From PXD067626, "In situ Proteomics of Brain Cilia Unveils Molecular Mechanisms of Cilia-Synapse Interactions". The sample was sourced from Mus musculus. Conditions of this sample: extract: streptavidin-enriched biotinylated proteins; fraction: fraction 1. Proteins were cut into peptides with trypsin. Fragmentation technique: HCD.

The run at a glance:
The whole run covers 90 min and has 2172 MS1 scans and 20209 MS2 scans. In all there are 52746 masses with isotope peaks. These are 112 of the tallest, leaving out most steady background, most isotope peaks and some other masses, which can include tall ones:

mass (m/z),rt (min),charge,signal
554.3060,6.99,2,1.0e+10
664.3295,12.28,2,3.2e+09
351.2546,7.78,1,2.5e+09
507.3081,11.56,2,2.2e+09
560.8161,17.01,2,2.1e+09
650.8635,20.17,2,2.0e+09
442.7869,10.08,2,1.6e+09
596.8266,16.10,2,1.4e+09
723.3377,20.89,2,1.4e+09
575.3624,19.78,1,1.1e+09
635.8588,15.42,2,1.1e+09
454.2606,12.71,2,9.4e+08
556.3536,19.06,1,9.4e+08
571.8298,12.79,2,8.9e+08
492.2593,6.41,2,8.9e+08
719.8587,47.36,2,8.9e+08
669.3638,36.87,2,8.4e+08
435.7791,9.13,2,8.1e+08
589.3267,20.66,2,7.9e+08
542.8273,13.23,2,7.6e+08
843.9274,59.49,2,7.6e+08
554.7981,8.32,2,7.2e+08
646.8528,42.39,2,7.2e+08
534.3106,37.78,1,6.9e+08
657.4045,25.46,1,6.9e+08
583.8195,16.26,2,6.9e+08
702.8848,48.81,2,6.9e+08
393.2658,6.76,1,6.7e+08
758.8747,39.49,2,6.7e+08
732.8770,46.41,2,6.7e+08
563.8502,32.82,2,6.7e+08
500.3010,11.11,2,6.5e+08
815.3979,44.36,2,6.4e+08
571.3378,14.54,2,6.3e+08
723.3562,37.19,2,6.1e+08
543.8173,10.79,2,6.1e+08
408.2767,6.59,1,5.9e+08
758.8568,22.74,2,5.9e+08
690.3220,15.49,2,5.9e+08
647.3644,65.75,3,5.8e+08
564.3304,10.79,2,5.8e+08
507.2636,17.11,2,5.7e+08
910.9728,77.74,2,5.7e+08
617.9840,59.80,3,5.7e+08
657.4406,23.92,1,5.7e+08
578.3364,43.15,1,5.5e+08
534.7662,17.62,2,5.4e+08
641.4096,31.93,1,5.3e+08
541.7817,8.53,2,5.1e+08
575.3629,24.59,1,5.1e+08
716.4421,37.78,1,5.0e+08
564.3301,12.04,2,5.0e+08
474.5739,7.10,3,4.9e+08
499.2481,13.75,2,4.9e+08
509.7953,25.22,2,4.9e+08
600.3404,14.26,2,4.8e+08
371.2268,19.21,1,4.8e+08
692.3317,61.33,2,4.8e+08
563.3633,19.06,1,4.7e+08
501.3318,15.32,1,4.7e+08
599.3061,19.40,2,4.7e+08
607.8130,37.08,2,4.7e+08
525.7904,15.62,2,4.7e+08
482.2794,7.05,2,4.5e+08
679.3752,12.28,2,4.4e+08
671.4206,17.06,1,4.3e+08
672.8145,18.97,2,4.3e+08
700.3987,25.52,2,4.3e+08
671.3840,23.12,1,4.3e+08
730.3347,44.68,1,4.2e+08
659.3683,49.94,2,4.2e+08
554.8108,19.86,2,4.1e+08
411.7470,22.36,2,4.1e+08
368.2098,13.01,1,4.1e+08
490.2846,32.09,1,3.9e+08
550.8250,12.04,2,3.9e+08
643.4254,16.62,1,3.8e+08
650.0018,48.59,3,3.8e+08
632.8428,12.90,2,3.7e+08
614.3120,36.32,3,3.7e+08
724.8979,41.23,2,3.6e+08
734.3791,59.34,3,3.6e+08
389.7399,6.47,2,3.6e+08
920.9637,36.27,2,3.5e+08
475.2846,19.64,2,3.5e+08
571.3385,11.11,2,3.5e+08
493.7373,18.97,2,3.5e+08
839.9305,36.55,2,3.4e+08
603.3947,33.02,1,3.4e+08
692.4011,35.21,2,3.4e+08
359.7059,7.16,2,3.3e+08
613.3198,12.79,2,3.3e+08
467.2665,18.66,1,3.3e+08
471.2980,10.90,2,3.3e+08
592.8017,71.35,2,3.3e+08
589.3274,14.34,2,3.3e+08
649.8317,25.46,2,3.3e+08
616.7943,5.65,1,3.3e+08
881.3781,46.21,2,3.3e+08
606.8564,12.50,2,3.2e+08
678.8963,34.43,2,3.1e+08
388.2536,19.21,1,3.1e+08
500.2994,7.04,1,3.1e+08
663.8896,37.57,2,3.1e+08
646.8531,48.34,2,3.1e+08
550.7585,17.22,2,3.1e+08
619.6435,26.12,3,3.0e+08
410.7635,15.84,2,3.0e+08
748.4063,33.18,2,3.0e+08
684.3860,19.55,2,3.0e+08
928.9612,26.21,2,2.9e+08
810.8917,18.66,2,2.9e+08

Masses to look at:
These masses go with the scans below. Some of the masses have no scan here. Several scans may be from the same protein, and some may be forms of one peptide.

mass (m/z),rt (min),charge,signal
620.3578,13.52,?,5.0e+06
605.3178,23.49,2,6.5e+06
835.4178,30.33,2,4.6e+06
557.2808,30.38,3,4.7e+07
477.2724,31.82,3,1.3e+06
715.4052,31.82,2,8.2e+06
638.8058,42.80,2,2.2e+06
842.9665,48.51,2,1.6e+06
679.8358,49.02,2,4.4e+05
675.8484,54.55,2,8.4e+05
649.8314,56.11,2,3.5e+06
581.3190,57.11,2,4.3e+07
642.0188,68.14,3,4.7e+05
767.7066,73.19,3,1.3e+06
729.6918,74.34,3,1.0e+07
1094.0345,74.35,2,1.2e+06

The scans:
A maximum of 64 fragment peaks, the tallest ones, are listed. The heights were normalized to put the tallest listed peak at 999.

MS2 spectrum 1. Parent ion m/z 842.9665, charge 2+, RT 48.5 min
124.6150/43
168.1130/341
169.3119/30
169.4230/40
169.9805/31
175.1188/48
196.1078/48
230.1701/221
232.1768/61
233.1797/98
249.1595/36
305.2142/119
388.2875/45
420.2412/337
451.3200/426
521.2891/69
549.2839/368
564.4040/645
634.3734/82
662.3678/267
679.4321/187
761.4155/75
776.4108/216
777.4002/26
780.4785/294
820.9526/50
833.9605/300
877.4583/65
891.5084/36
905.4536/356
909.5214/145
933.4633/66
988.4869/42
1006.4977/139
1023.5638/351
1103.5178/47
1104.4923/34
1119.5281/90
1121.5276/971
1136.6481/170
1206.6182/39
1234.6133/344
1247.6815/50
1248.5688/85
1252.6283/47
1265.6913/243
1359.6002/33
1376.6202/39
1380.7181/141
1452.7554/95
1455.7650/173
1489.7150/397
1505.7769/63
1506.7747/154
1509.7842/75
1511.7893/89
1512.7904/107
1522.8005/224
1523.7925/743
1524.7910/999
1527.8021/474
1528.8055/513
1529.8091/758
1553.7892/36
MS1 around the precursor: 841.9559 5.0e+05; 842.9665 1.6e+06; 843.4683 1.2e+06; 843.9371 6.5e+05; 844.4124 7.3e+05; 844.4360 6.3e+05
Fragment assignments: y1 at 451.3200; y2 at 564.4040; y3 at 679.4321; y4 at 780.4785; y5 at 909.5214; y6 at 1023.5638; y7 at 1136.6481; y8 at 1265.6913; b1 at 420.2412; b2 at 549.2839; b3 at 662.3678; b4 at 776.4108; b5 at 905.4536; b6 at 1006.4977; b7 at 1121.5276; b8 at 1234.6133; y5-H2O at 891.5084; y8-H2O at 1247.6815; b6-H2O at 988.4869; b7-H2O at 1103.5178; b7-NH3 at 1104.4923; a2 at 521.2891; a3 at 634.3734; a5 at 877.4583; a8 at 1206.6182; p-H2O++ at 833.9605; intact tag at 305.2142
Sequence: (tmtpro)-DEINETDLK(tmtpro) (high, 99%)
Source protein: Amino acid transporter heavy chain SLC3A2 (Slc3a2, P10852)

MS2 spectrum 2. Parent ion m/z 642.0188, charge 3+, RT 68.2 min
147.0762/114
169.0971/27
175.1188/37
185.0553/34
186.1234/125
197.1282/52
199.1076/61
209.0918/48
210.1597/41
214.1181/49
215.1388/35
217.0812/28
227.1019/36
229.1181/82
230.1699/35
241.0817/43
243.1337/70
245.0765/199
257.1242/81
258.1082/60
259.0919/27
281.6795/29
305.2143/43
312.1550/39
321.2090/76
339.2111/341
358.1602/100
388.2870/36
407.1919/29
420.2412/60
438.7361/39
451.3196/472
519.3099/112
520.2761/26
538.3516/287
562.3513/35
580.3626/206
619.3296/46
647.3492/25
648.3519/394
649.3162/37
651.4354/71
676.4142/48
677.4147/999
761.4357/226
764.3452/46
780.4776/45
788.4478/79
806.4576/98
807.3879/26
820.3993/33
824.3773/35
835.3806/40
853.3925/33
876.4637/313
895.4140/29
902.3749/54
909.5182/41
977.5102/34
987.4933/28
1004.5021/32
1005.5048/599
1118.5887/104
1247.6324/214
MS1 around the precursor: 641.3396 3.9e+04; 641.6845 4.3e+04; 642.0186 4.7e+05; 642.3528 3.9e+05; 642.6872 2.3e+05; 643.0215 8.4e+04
Fragment assignments: y1 at 451.3196; y2 at 580.3626; y3 at 677.4147; y3++ at 339.2111; y4 at 806.4576; b1 at 420.2412; b2 at 519.3099; b3 at 648.3519; b4 at 761.4357; b5 at 876.4637; b6 at 1005.5048; b7 at 1118.5887; b8 at 1247.6324; y2-H2O at 562.3513; y2-H2O++ at 281.6795; y4-H2O at 788.4478; b6-H2O at 987.4933; a6 at 977.5102; int(EP-CO) at 199.1076; int(EP-H2O) at 209.0918; int(EL-CO) at 215.1388; int(N(deam)E-CO) at 217.0812; int(EP) at 227.1019; int(VE) at 229.1181; int(EL) at 243.1337; int(N(deam)E) at 245.0765; int(ELN(deam)) at 358.1602; intact tag at 305.2143
Sequence: (tmtpro)-DVELN(deam)ELEPEK(tmtpro) (high, 99%)
Source protein: Amino acid transporter heavy chain SLC3A2 (Slc3a2, P10852)

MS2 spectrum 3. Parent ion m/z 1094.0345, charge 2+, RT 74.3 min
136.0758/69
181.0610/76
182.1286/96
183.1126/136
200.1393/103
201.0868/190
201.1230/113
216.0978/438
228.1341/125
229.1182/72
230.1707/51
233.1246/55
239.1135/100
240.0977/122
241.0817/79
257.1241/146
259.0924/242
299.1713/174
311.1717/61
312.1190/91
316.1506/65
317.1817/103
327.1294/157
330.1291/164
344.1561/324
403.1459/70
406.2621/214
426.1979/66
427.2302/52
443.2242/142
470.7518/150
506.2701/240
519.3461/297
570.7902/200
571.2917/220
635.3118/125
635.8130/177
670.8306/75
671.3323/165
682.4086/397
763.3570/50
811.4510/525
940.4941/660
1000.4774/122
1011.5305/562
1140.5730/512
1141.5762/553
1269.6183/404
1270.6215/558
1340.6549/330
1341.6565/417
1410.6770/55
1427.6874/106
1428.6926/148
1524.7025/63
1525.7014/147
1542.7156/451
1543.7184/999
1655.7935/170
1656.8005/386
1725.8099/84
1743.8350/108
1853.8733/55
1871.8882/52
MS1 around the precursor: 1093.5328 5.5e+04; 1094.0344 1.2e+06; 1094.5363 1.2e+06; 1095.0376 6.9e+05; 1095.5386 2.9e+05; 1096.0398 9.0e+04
Fragment assignments: y3 at 317.1817; b1 at 406.2621; b2 at 519.3461; b3 at 682.4086; b4 at 811.4510; b5 at 940.4941; b6 at 1011.5305; b7 at 1140.5730; b8 at 1269.6183; b9 at 1340.6549; b10 at 1427.6874; b11 at 1542.7156; b12 at 1655.7935; y3-H2O at 299.1713; y4-H2O at 427.2302; b11-H2O at 1524.7025; b14-NH3 at 1853.8733; int(EEA-H2O) at 312.1190; int(SDI) at 316.1506; int(EEA) at 330.1291; int(SQQ) at 344.1561; int(EASD) at 403.1459; int(SQQV) at 443.2242; immonium Y at 136.0758; b7 13C at 1141.5762; b8 13C at 1270.6215; b9 13C at 1341.6565; b10 13C at 1428.6926
Sequence: (tmtpro)-TLYEEAEEASDISQQVA (high, 99%)
Source protein: Neurochondrin (Ncdn, Q9Z0E0)

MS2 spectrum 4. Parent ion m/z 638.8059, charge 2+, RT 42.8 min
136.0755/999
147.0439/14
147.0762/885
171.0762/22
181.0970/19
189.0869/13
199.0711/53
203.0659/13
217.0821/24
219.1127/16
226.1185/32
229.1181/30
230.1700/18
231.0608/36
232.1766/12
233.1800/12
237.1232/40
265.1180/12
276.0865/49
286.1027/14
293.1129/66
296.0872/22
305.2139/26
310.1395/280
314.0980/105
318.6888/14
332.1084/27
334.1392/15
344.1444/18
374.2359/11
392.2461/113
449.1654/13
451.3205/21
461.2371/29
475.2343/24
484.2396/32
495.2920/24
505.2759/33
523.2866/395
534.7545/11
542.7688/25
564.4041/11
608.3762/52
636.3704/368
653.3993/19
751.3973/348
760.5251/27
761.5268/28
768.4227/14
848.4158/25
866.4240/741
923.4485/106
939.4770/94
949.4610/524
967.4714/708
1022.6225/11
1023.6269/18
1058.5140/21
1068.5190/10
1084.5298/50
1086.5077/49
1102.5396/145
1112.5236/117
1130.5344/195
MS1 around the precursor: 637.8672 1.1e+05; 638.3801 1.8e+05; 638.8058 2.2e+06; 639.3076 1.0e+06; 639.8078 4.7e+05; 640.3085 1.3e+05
Fragment assignments: y1 at 147.0762; y2 at 310.1395; b1 at 392.2461; b2 at 523.2866; b3 at 636.3704; b4 at 751.3973; b5 at 866.4240; b6 at 967.4714; b7 at 1130.5344; y2-NH3 at 293.1129; b2-H2O at 505.2759; b5-H2O at 848.4158; b6-H2O at 949.4610; b7-H2O at 1112.5236; a2 at 495.2920; a3 at 608.3762; a6 at 939.4770; a7 at 1102.5396; int(DT-CO) at 189.0869; int(DT-H2O) at 199.0711; int(DD-CO) at 203.0659; int(DT) at 217.0821; int(ID) at 229.1181; int(DD) at 231.0608; int(TY-CO) at 237.1232; int(TY) at 265.1180; int(DDT-H2O) at 314.0980; int(DDT) at 332.1084; int(IDD) at 344.1444; immonium Y at 136.0755; intact tag at 305.2139
Sequence: (tmtpro)-SMIDDTYQ (high, 99%)
Source protein: Neurochondrin (Ncdn, Q9Z0E0)

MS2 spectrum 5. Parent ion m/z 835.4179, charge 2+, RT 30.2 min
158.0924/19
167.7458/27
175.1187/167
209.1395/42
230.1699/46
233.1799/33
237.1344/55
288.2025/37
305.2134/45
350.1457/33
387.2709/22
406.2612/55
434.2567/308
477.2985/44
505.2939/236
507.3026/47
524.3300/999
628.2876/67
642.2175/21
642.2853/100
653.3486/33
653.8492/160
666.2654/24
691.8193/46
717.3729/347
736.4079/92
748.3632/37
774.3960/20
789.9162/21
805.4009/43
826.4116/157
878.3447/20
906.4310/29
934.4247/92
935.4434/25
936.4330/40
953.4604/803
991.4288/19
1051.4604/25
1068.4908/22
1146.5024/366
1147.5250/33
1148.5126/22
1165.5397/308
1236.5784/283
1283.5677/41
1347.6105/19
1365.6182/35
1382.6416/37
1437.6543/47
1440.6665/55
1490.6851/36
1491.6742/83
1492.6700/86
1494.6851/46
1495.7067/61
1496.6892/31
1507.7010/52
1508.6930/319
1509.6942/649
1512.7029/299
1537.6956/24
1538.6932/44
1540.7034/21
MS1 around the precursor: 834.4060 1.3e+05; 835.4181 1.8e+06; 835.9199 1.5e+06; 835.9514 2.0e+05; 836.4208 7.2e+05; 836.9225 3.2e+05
Fragment assignments: y1 at 175.1187; y2 at 288.2025; y3 at 387.2709; y4 at 524.3300; y6 at 736.4079; y8 at 953.4604; y9 at 1068.4908; y10 at 1165.5397; y11 at 1236.5784; b1 at 434.2567; b2 at 505.2939; b4 at 717.3729; b5 at 774.3960; b6 at 934.4247; b8 at 1146.5024; b9 at 1283.5677; b9++ at 642.2853; b10 at 1382.6416; b10++ at 691.8193; b11 at 1495.7067; b11++ at 748.3632; y1-NH3 at 158.0924; y4-NH3 at 507.3026; y8-H2O at 935.4434; y8-NH3 at 936.4330; y9-NH3 at 1051.4604; y10-H2O at 1147.5250; y10-NH3 at 1148.5126; a1 at 406.2612; a2 at 477.2985; a6 at 906.4310; p-H2O++ at 826.4116; int(HV-CO) at 209.1395; int(HV) at 237.1344; int(PDH) at 350.1457; int(PDGC(cam)PD) at 642.2175; intact tag at 305.2134
Sequence: (tmtpro)-EAPDGC(cam)PDHVLR (high, 99%)
Source protein: Neurochondrin (Ncdn, Q9Z0E0)

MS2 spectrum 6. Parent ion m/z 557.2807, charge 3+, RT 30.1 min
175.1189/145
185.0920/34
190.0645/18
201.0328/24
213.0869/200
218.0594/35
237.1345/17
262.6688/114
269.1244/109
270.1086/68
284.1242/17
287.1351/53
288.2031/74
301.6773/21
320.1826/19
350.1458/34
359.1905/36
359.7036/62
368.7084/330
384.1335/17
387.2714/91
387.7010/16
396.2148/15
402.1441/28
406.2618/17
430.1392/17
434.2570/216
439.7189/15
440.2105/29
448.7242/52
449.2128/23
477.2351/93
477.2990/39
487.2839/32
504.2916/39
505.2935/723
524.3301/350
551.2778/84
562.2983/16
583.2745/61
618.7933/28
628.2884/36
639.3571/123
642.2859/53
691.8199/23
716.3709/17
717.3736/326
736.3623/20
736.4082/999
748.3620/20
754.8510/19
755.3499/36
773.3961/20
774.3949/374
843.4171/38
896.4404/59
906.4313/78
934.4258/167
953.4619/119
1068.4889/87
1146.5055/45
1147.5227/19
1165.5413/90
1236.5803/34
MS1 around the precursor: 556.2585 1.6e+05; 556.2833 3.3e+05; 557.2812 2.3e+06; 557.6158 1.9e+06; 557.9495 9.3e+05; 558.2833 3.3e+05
The same neutral mass as scan 5, at another charge and at about the same time. Recurring here: scan 5's y2, y3, y4, y6, y8, y9, y10 and y11.
Fragment assignments: y1 at 175.1189; y2 at 288.2031; y3 at 387.2714; y4 at 524.3301; y4++ at 262.6688; y5 at 639.3571; y5++ at 320.1826; y6 at 736.4082; y6++ at 368.7084; y7 at 896.4404; y7++ at 448.7242; y8 at 953.4619; y8++ at 477.2351; y9 at 1068.4889; y10 at 1165.5413; y10++ at 583.2745; y11 at 1236.5803; y11++ at 618.7933; b1 at 434.2570; b2 at 505.2935; b4 at 717.3736; b5 at 774.3949; b6 at 934.4258; b8 at 1146.5055; b9++ at 642.2859; b10++ at 691.8199; b11++ at 748.3620; y6-H2O++ at 359.7036; y7-H2O++ at 439.7189; y7-NH3++ at 440.2105; y10-H2O at 1147.5227; b2-H2O at 487.2839; a1 at 406.2618; a2 at 477.2990; a6 at 906.4313; p-H2O+++ at 551.2778; int(PD-CO) at 185.0920; int(GC(cam)-CO) at 190.0645; int(PD) at 213.0869; int(GC(cam)) at 218.0594; int(HV) at 237.1345; int(PDG) at 270.1086; int(APD) at 284.1242; int(PDH) at 350.1458; int(PDGC(cam)) at 430.1392; int(PDHV) at 449.2128; int(PDHVL) at 562.2983
Sequence: (tmtpro)-EAPDGC(cam)PDHVLR (high, 99%)
Source protein: Neurochondrin (Ncdn, Q9Z0E0)

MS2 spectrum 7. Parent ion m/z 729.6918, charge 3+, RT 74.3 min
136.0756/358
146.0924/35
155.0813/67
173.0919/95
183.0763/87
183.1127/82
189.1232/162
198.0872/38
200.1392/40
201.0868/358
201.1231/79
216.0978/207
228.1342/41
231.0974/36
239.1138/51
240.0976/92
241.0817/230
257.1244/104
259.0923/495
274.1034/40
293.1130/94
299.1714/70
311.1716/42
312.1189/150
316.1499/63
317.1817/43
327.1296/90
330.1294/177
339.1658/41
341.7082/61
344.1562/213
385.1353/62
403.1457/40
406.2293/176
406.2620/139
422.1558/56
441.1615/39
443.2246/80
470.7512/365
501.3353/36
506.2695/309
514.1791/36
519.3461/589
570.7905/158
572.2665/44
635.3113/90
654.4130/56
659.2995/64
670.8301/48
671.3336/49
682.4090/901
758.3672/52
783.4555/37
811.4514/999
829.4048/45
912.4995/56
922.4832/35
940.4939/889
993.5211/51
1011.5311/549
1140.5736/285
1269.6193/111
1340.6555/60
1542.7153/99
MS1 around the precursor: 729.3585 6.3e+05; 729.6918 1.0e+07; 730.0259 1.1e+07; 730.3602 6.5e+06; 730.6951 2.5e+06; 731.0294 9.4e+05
The same neutral mass as scan 3, in a different charge state and at about the same time. The peaks in common include scan 3's b4, b5, b6, b7, b8, b9, b11 and y3.
Fragment assignments: y2 at 189.1232; y3 at 317.1817; b1 at 406.2620; b2 at 519.3461; b3 at 682.4090; b4 at 811.4514; b5 at 940.4939; b6 at 1011.5311; b7 at 1140.5736; b8 at 1269.6193; b9 at 1340.6555; b11 at 1542.7153; y3-H2O at 299.1714; y8-H2O at 829.4048; b2-H2O at 501.3353; b5-H2O at 922.4832; b6-H2O at 993.5211; a3 at 654.4130; a4 at 783.4555; a5 at 912.4995; int(EA-CO) at 173.0919; int(EA-H2O) at 183.0763; int(IS-H2O) at 183.1127; int(SQ-H2O) at 198.0872; int(QV-CO) at 200.1392; int(EA) at 201.0868; int(IS) at 201.1231; int(SQ) at 216.0978; int(QV) at 228.1342; int(EE-CO) at 231.0974; int(EE-H2O) at 241.0817; int(QQ) at 257.1244; int(EE) at 259.0923; int(ASD) at 274.1034; int(YE) at 293.1130; int(EEA-H2O) at 312.1189; int(SDI) at 316.1499; int(EEA) at 330.1294; int(SQQ) at 344.1562; int(EASD) at 403.1457; int(YEE) at 422.1558; int(SQQV) at 443.2246; immonium Y at 136.0756
Sequence: (tmtpro)-TLYEEAEEASDISQQVA (high, 99%)
Source protein: Neurochondrin (Ncdn, Q9Z0E0)

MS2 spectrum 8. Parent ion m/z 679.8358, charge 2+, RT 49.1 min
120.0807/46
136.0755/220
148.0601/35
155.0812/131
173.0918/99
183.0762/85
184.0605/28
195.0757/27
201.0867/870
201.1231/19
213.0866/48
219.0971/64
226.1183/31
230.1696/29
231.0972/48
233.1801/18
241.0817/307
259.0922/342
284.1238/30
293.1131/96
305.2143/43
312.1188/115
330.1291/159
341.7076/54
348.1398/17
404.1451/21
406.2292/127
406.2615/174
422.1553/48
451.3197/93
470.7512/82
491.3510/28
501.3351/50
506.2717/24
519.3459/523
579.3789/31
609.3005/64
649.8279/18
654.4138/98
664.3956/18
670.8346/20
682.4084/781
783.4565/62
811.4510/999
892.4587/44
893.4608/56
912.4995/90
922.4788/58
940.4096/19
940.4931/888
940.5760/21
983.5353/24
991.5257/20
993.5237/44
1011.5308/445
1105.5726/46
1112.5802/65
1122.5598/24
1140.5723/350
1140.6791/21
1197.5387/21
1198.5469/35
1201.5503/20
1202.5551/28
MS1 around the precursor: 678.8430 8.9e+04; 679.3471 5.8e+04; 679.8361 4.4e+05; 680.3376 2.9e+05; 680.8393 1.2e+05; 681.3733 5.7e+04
Compared with scan 7, this peptide measures about 828.40 Da lighter. The peaks in common include scan 7's b1, b2, b3, b4, b5, b6 and b7.
Fragment assignments: y2 at 219.0971; y3 at 348.1398; b1 at 406.2615; b2 at 519.3459; b3 at 682.4084; b4 at 811.4510; b5 at 940.4931; b6 at 1011.5308; b7 at 1140.5723; y2-H2O at 201.0867; y3-H2O at 330.1291; b2-H2O at 501.3351; b3-H2O at 664.3956; b5-H2O at 922.4788; b6-H2O at 993.5237; b7-H2O at 1122.5598; a2 at 491.3510; a3 at 654.4138; a4 at 783.4565; a5 at 912.4995; a6 at 983.5353; a7 at 1112.5802; p-H2O++ at 670.8346; int(EE-CO) at 231.0972; int(EE-H2O) at 241.0817; int(EE) at 259.0922; int(YE) at 293.1131; int(YEE-H2O) at 404.1451; int(YEE) at 422.1553; immonium Y at 136.0755; intact tag at 305.2143
Sequence: (tmtpro)-TLYEEAEEA (high, 99%)
Source protein: Neurochondrin (Ncdn, Q9Z0E0)

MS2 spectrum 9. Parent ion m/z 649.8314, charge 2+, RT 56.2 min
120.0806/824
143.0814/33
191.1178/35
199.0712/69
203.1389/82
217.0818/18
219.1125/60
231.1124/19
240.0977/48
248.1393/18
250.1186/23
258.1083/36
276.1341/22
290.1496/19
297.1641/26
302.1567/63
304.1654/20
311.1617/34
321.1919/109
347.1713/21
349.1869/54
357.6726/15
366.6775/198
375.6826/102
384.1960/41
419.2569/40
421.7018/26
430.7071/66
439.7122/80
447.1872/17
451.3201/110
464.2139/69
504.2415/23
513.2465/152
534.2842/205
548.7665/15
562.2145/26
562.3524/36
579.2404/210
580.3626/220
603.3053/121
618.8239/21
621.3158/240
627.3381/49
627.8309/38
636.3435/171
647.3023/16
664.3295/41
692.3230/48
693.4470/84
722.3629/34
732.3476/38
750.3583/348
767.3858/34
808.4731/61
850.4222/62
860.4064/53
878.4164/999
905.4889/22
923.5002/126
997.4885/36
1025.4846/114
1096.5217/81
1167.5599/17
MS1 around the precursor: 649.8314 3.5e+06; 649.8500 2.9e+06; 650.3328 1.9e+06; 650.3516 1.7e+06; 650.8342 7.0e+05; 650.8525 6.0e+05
Fragment assignments: y2 at 203.1389; b1 at 419.2569; b2 at 534.2842; b3 at 621.3158; b4 at 750.3583; b5 at 878.4164; b6 at 1025.4846; b7 at 1096.5217; b8 at 1167.5599; b3-H2O at 603.3053; b4-H2O at 732.3476; b5-H2O at 860.4064; a4 at 722.3629; a5 at 850.4222; a6 at 997.4885; int(AA) at 143.0814; int(FA-CO) at 191.1178; int(SE-H2O) at 199.0712; int(SE) at 217.0818; int(FA) at 219.1125; int(EQ-H2O) at 240.0977; int(QF-CO) at 248.1393; int(EQ) at 258.1083; int(QF) at 276.1341; int(FAA) at 290.1496; int(QFA) at 347.1713; immonium F at 120.0806
Sequence: (tmtpro)-NDSEQFAAL (high, 99%)
Source protein: Neurochondrin (Ncdn, Q9Z0E0)

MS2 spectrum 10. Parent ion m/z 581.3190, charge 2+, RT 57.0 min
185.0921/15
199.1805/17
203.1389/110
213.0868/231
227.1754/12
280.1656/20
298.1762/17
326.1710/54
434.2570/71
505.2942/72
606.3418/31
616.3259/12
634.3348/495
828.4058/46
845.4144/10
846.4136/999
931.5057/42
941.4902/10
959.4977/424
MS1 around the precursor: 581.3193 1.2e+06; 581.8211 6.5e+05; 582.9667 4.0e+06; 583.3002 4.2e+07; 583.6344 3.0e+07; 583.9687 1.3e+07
Fragment assignments: y2 at 203.1389; b1 at 434.2570; b2 at 505.2942; b3 at 634.3348; b5 at 846.4136; b6 at 959.4977; b3-H2O at 616.3259; b5-H2O at 828.4058; b6-H2O at 941.4902; a3 at 606.3418; a6 at 931.5057; int(PD-CO) at 185.0921; int(LL-CO) at 199.1805; int(PD) at 213.0868; int(LL) at 227.1754; int(PDL) at 326.1710
Sequence: (tmtpro)-EAEPDLLA (high, 99%)
Source protein: Neurochondrin (Ncdn, Q9Z0E0)

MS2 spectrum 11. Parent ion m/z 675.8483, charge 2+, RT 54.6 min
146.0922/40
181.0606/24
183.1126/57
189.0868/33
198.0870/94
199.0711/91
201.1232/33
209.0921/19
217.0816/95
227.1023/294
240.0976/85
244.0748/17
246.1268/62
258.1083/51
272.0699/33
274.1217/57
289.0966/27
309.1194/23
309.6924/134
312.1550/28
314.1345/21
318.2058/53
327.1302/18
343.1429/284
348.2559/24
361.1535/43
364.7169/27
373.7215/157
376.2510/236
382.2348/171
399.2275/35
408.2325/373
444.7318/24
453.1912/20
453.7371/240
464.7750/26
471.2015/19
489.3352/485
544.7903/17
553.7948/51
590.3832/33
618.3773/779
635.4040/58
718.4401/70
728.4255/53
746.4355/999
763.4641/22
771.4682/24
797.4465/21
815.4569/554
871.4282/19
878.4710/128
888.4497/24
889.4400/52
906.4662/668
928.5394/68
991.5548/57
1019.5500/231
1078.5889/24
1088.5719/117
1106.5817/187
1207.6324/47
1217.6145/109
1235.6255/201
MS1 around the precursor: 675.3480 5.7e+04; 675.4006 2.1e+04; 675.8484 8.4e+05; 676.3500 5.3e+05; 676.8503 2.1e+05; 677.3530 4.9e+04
Fragment assignments: b1 at 376.2510; b2 at 489.3352; b3 at 618.3773; b4 at 746.4355; b5 at 906.4662; b6 at 1019.5500; b7 at 1106.5817; b8 at 1235.6255; y2-H2O at 227.1023; y3-H2O at 314.1345; b4-H2O at 728.4255; b5-H2O at 888.4497; b5-NH3 at 889.4400; b7-H2O at 1088.5719; b8-H2O at 1217.6145; a1 at 348.2559; a3 at 590.3832; a4 at 718.4401; a5 at 878.4710; a6 at 991.5548; a7 at 1078.5889; a8 at 1207.6324; int(LS-H2O) at 183.1126; int(SE-CO) at 189.0868; int(SE-H2O) at 199.0711; int(LS) at 201.1232; int(SE) at 217.0816; int(EQ-H2O) at 240.0976; int(C(cam)L-CO) at 246.1268; int(EQ) at 258.1083; int(C(cam)L) at 274.1217; int(QC(cam)) at 289.0966; int(C(cam)LS-H2O) at 343.1429; int(C(cam)LS) at 361.1535
Sequence: (tmtpro)-ALEQC(cam)LSEP (high, 99%)
Source protein: Neurochondrin (Ncdn, Q9Z0E0)

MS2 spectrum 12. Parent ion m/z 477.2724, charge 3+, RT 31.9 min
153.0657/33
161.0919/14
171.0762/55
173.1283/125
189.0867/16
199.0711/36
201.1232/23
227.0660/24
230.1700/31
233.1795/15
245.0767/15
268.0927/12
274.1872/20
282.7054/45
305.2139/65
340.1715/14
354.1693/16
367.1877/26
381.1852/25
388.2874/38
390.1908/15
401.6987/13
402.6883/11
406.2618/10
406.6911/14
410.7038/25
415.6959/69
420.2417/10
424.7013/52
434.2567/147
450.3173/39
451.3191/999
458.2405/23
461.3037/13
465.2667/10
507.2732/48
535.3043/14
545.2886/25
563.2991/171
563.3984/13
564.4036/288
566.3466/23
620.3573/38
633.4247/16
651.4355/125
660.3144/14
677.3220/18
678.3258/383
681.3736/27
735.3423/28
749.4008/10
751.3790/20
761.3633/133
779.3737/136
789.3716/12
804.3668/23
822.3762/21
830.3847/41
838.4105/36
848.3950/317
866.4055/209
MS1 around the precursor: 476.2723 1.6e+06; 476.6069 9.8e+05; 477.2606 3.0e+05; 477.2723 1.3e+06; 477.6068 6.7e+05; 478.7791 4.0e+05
Fragment assignments: y1 at 451.3191; y2 at 564.4036; y2++ at 282.7054; y3 at 651.4355; b1 at 434.2567; b2 at 563.2991; b3 at 678.3258; b4 at 779.3737; b5 at 866.4055; y3-H2O at 633.4247; b2-H2O at 545.2886; b3-H2O at 660.3144; b4-H2O at 761.3633; b5-H2O at 848.3950; a1 at 406.2618; a2 at 535.3043; a4 at 751.3790; a5 at 838.4105; int(TS-CO) at 161.0919; int(TS-H2O) at 171.0762; int(SL-CO) at 173.1283; int(TS) at 189.0867; int(SL) at 201.1232; int(ED-H2O) at 227.0660; int(ED) at 245.0767; intact tag at 305.2139
Sequence: (tmtpro)-EEDTSLK(tmtpro) (high, 99%)
Source protein: Amino acid transporter heavy chain SLC3A2 (Slc3a2, P10852)

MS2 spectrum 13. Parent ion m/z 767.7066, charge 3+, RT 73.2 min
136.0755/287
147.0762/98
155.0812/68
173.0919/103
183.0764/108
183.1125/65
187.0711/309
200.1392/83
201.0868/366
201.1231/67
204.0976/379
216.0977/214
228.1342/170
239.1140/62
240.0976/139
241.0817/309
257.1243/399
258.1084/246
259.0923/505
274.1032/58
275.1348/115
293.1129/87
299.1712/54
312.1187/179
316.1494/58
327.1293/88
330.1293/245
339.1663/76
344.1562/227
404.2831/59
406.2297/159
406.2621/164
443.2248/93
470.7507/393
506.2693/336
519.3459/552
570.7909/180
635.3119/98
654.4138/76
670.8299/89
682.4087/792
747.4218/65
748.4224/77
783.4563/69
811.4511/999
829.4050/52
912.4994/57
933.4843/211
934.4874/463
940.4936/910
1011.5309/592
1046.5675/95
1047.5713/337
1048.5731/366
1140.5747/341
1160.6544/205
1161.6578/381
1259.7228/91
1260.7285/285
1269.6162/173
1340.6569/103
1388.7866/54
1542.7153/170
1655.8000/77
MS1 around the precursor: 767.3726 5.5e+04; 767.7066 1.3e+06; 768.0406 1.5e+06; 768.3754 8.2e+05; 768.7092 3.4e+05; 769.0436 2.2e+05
Compared with scan 3, this peptide measures about 114.04 Da heavier. Recurring here: that scan's b4, b5, b6, b7, b8, b9, b11 and b12.
Fragment assignments: y2 at 204.0976; b1 at 406.2621; b2 at 519.3459; b3 at 682.4087; b4 at 811.4511; b5 at 940.4936; b6 at 1011.5309; b7 at 1140.5747; b8 at 1269.6162; b9 at 1340.6569; b11 at 1542.7153; b12 at 1655.8000; y2-NH3 at 187.0711; a3 at 654.4138; a4 at 783.4563; a5 at 912.4994; int(EA-CO) at 173.0919; int(EA-H2O) at 183.0764; int(IS-H2O) at 183.1125; int(QV-CO) at 200.1392; int(EA) at 201.0868; int(IS) at 201.1231; int(SQ) at 216.0977; int(QV) at 228.1342; int(EE-H2O) at 241.0817; int(QQ) at 257.1243; int(EE) at 259.0923; int(ASD) at 274.1032; int(YE) at 293.1129; int(QVA) at 299.1712; int(EEA-H2O) at 312.1187; int(SDI) at 316.1494; int(EEA) at 330.1293; int(SQQ) at 344.1562; int(SQQV) at 443.2248; immonium Y at 136.0755
Sequence: (tmtpro)-TLYEEAEEASDISQQVAN (high, 99%)
Source protein: Neurochondrin (Ncdn, Q9Z0E0)

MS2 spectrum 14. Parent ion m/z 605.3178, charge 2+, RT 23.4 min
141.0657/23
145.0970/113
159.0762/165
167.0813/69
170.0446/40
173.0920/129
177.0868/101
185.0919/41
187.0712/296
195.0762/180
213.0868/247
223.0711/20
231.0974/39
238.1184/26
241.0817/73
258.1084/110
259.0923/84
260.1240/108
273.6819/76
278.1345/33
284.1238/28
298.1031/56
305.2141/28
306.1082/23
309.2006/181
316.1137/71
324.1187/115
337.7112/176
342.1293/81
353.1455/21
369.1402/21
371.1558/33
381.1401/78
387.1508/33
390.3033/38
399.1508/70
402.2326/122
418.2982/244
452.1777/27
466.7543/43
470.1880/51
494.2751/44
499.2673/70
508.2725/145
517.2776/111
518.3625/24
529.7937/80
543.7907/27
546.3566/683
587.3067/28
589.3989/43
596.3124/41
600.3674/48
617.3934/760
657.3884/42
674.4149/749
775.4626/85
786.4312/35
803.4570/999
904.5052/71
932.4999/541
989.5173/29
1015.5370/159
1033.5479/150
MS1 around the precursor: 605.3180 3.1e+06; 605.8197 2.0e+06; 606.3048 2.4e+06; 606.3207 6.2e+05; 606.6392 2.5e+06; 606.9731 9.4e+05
Fragment assignments: y2 at 177.0868; y3 at 278.1345; b1 at 418.2982; b2 at 546.3566; b3 at 617.3934; b4 at 674.4149; b5 at 803.4570; b6 at 932.4999; b7 at 1033.5479; y2-H2O at 159.0762; y3-H2O at 260.1240; b3-NH3 at 600.3674; b4-NH3 at 657.3884; b5-NH3 at 786.4312; b7-H2O at 1015.5370; a1 at 390.3033; a2 at 518.3625; a3 at 589.3989; a5 at 775.4626; a6 at 904.5052; p-H2O++ at 596.3124; int(TA-CO) at 145.0970; int(TA) at 173.0920; int(GE) at 187.0712; int(ET-H2O) at 213.0868; int(ET) at 231.0974; int(EE-H2O) at 241.0817; int(AGE) at 258.1084; int(EE) at 259.0923; int(GEE-H2O) at 298.1031; int(GEE) at 316.1137; int(AGEE) at 387.1508; intact tag at 305.2141
Sequence: (tmtpro)-LQAGEETAS (high, 99%)
Source protein: Neurochondrin (Ncdn, Q9Z0E0)

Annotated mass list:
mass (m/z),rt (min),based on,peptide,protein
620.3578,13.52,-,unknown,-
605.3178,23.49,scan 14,(tmtpro)-LQAGEETAS,Ncdn
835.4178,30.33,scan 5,(tmtpro)-EAPDGC(cam)PDHVLR,Ncdn
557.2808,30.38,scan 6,(tmtpro)-EAPDGC(cam)PDHVLR,Ncdn
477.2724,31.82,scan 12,(tmtpro)-EEDTSLK(tmtpro),Slc3a2
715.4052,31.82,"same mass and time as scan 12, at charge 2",(tmtpro)-EEDTSLK(tmtpro),Slc3a2
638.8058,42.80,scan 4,(tmtpro)-SMIDDTYQ,Ncdn
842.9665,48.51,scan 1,(tmtpro)-DEINETDLK(tmtpro),Slc3a2
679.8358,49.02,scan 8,(tmtpro)-TLYEEAEEA,Ncdn
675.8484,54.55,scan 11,(tmtpro)-ALEQC(cam)LSEP,Ncdn
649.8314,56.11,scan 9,(tmtpro)-NDSEQFAAL,Ncdn
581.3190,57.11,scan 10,(tmtpro)-EAEPDLLA,Ncdn
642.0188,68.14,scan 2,(tmtpro)-DVELN(deam)ELEPEK(tmtpro),Slc3a2
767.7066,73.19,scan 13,(tmtpro)-TLYEEAEEASDISQQVAN,Ncdn
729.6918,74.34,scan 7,(tmtpro)-TLYEEAEEASDISQQVA,Ncdn
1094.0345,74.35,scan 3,(tmtpro)-TLYEEAEEASDISQQVA,Ncdn

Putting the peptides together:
- Scans 1, 2 and 12: 3 peptides of Amino acid transporter heavy chain SLC3A2 (Slc3a2, P10852). These scans cover residues 11-21, 163-171 and 500-506 of its 526 residues.
- Scans 3, 4, 5, 6, 7, 8, 9, 10, 11, 13 and 14: 9 peptides of Neurochondrin (Ncdn, Q9Z0E0). These scans cover residues 48-56, 93-104, 150-157, 213-220, 427-444, 707-715 and 721-729 of its 729 residues.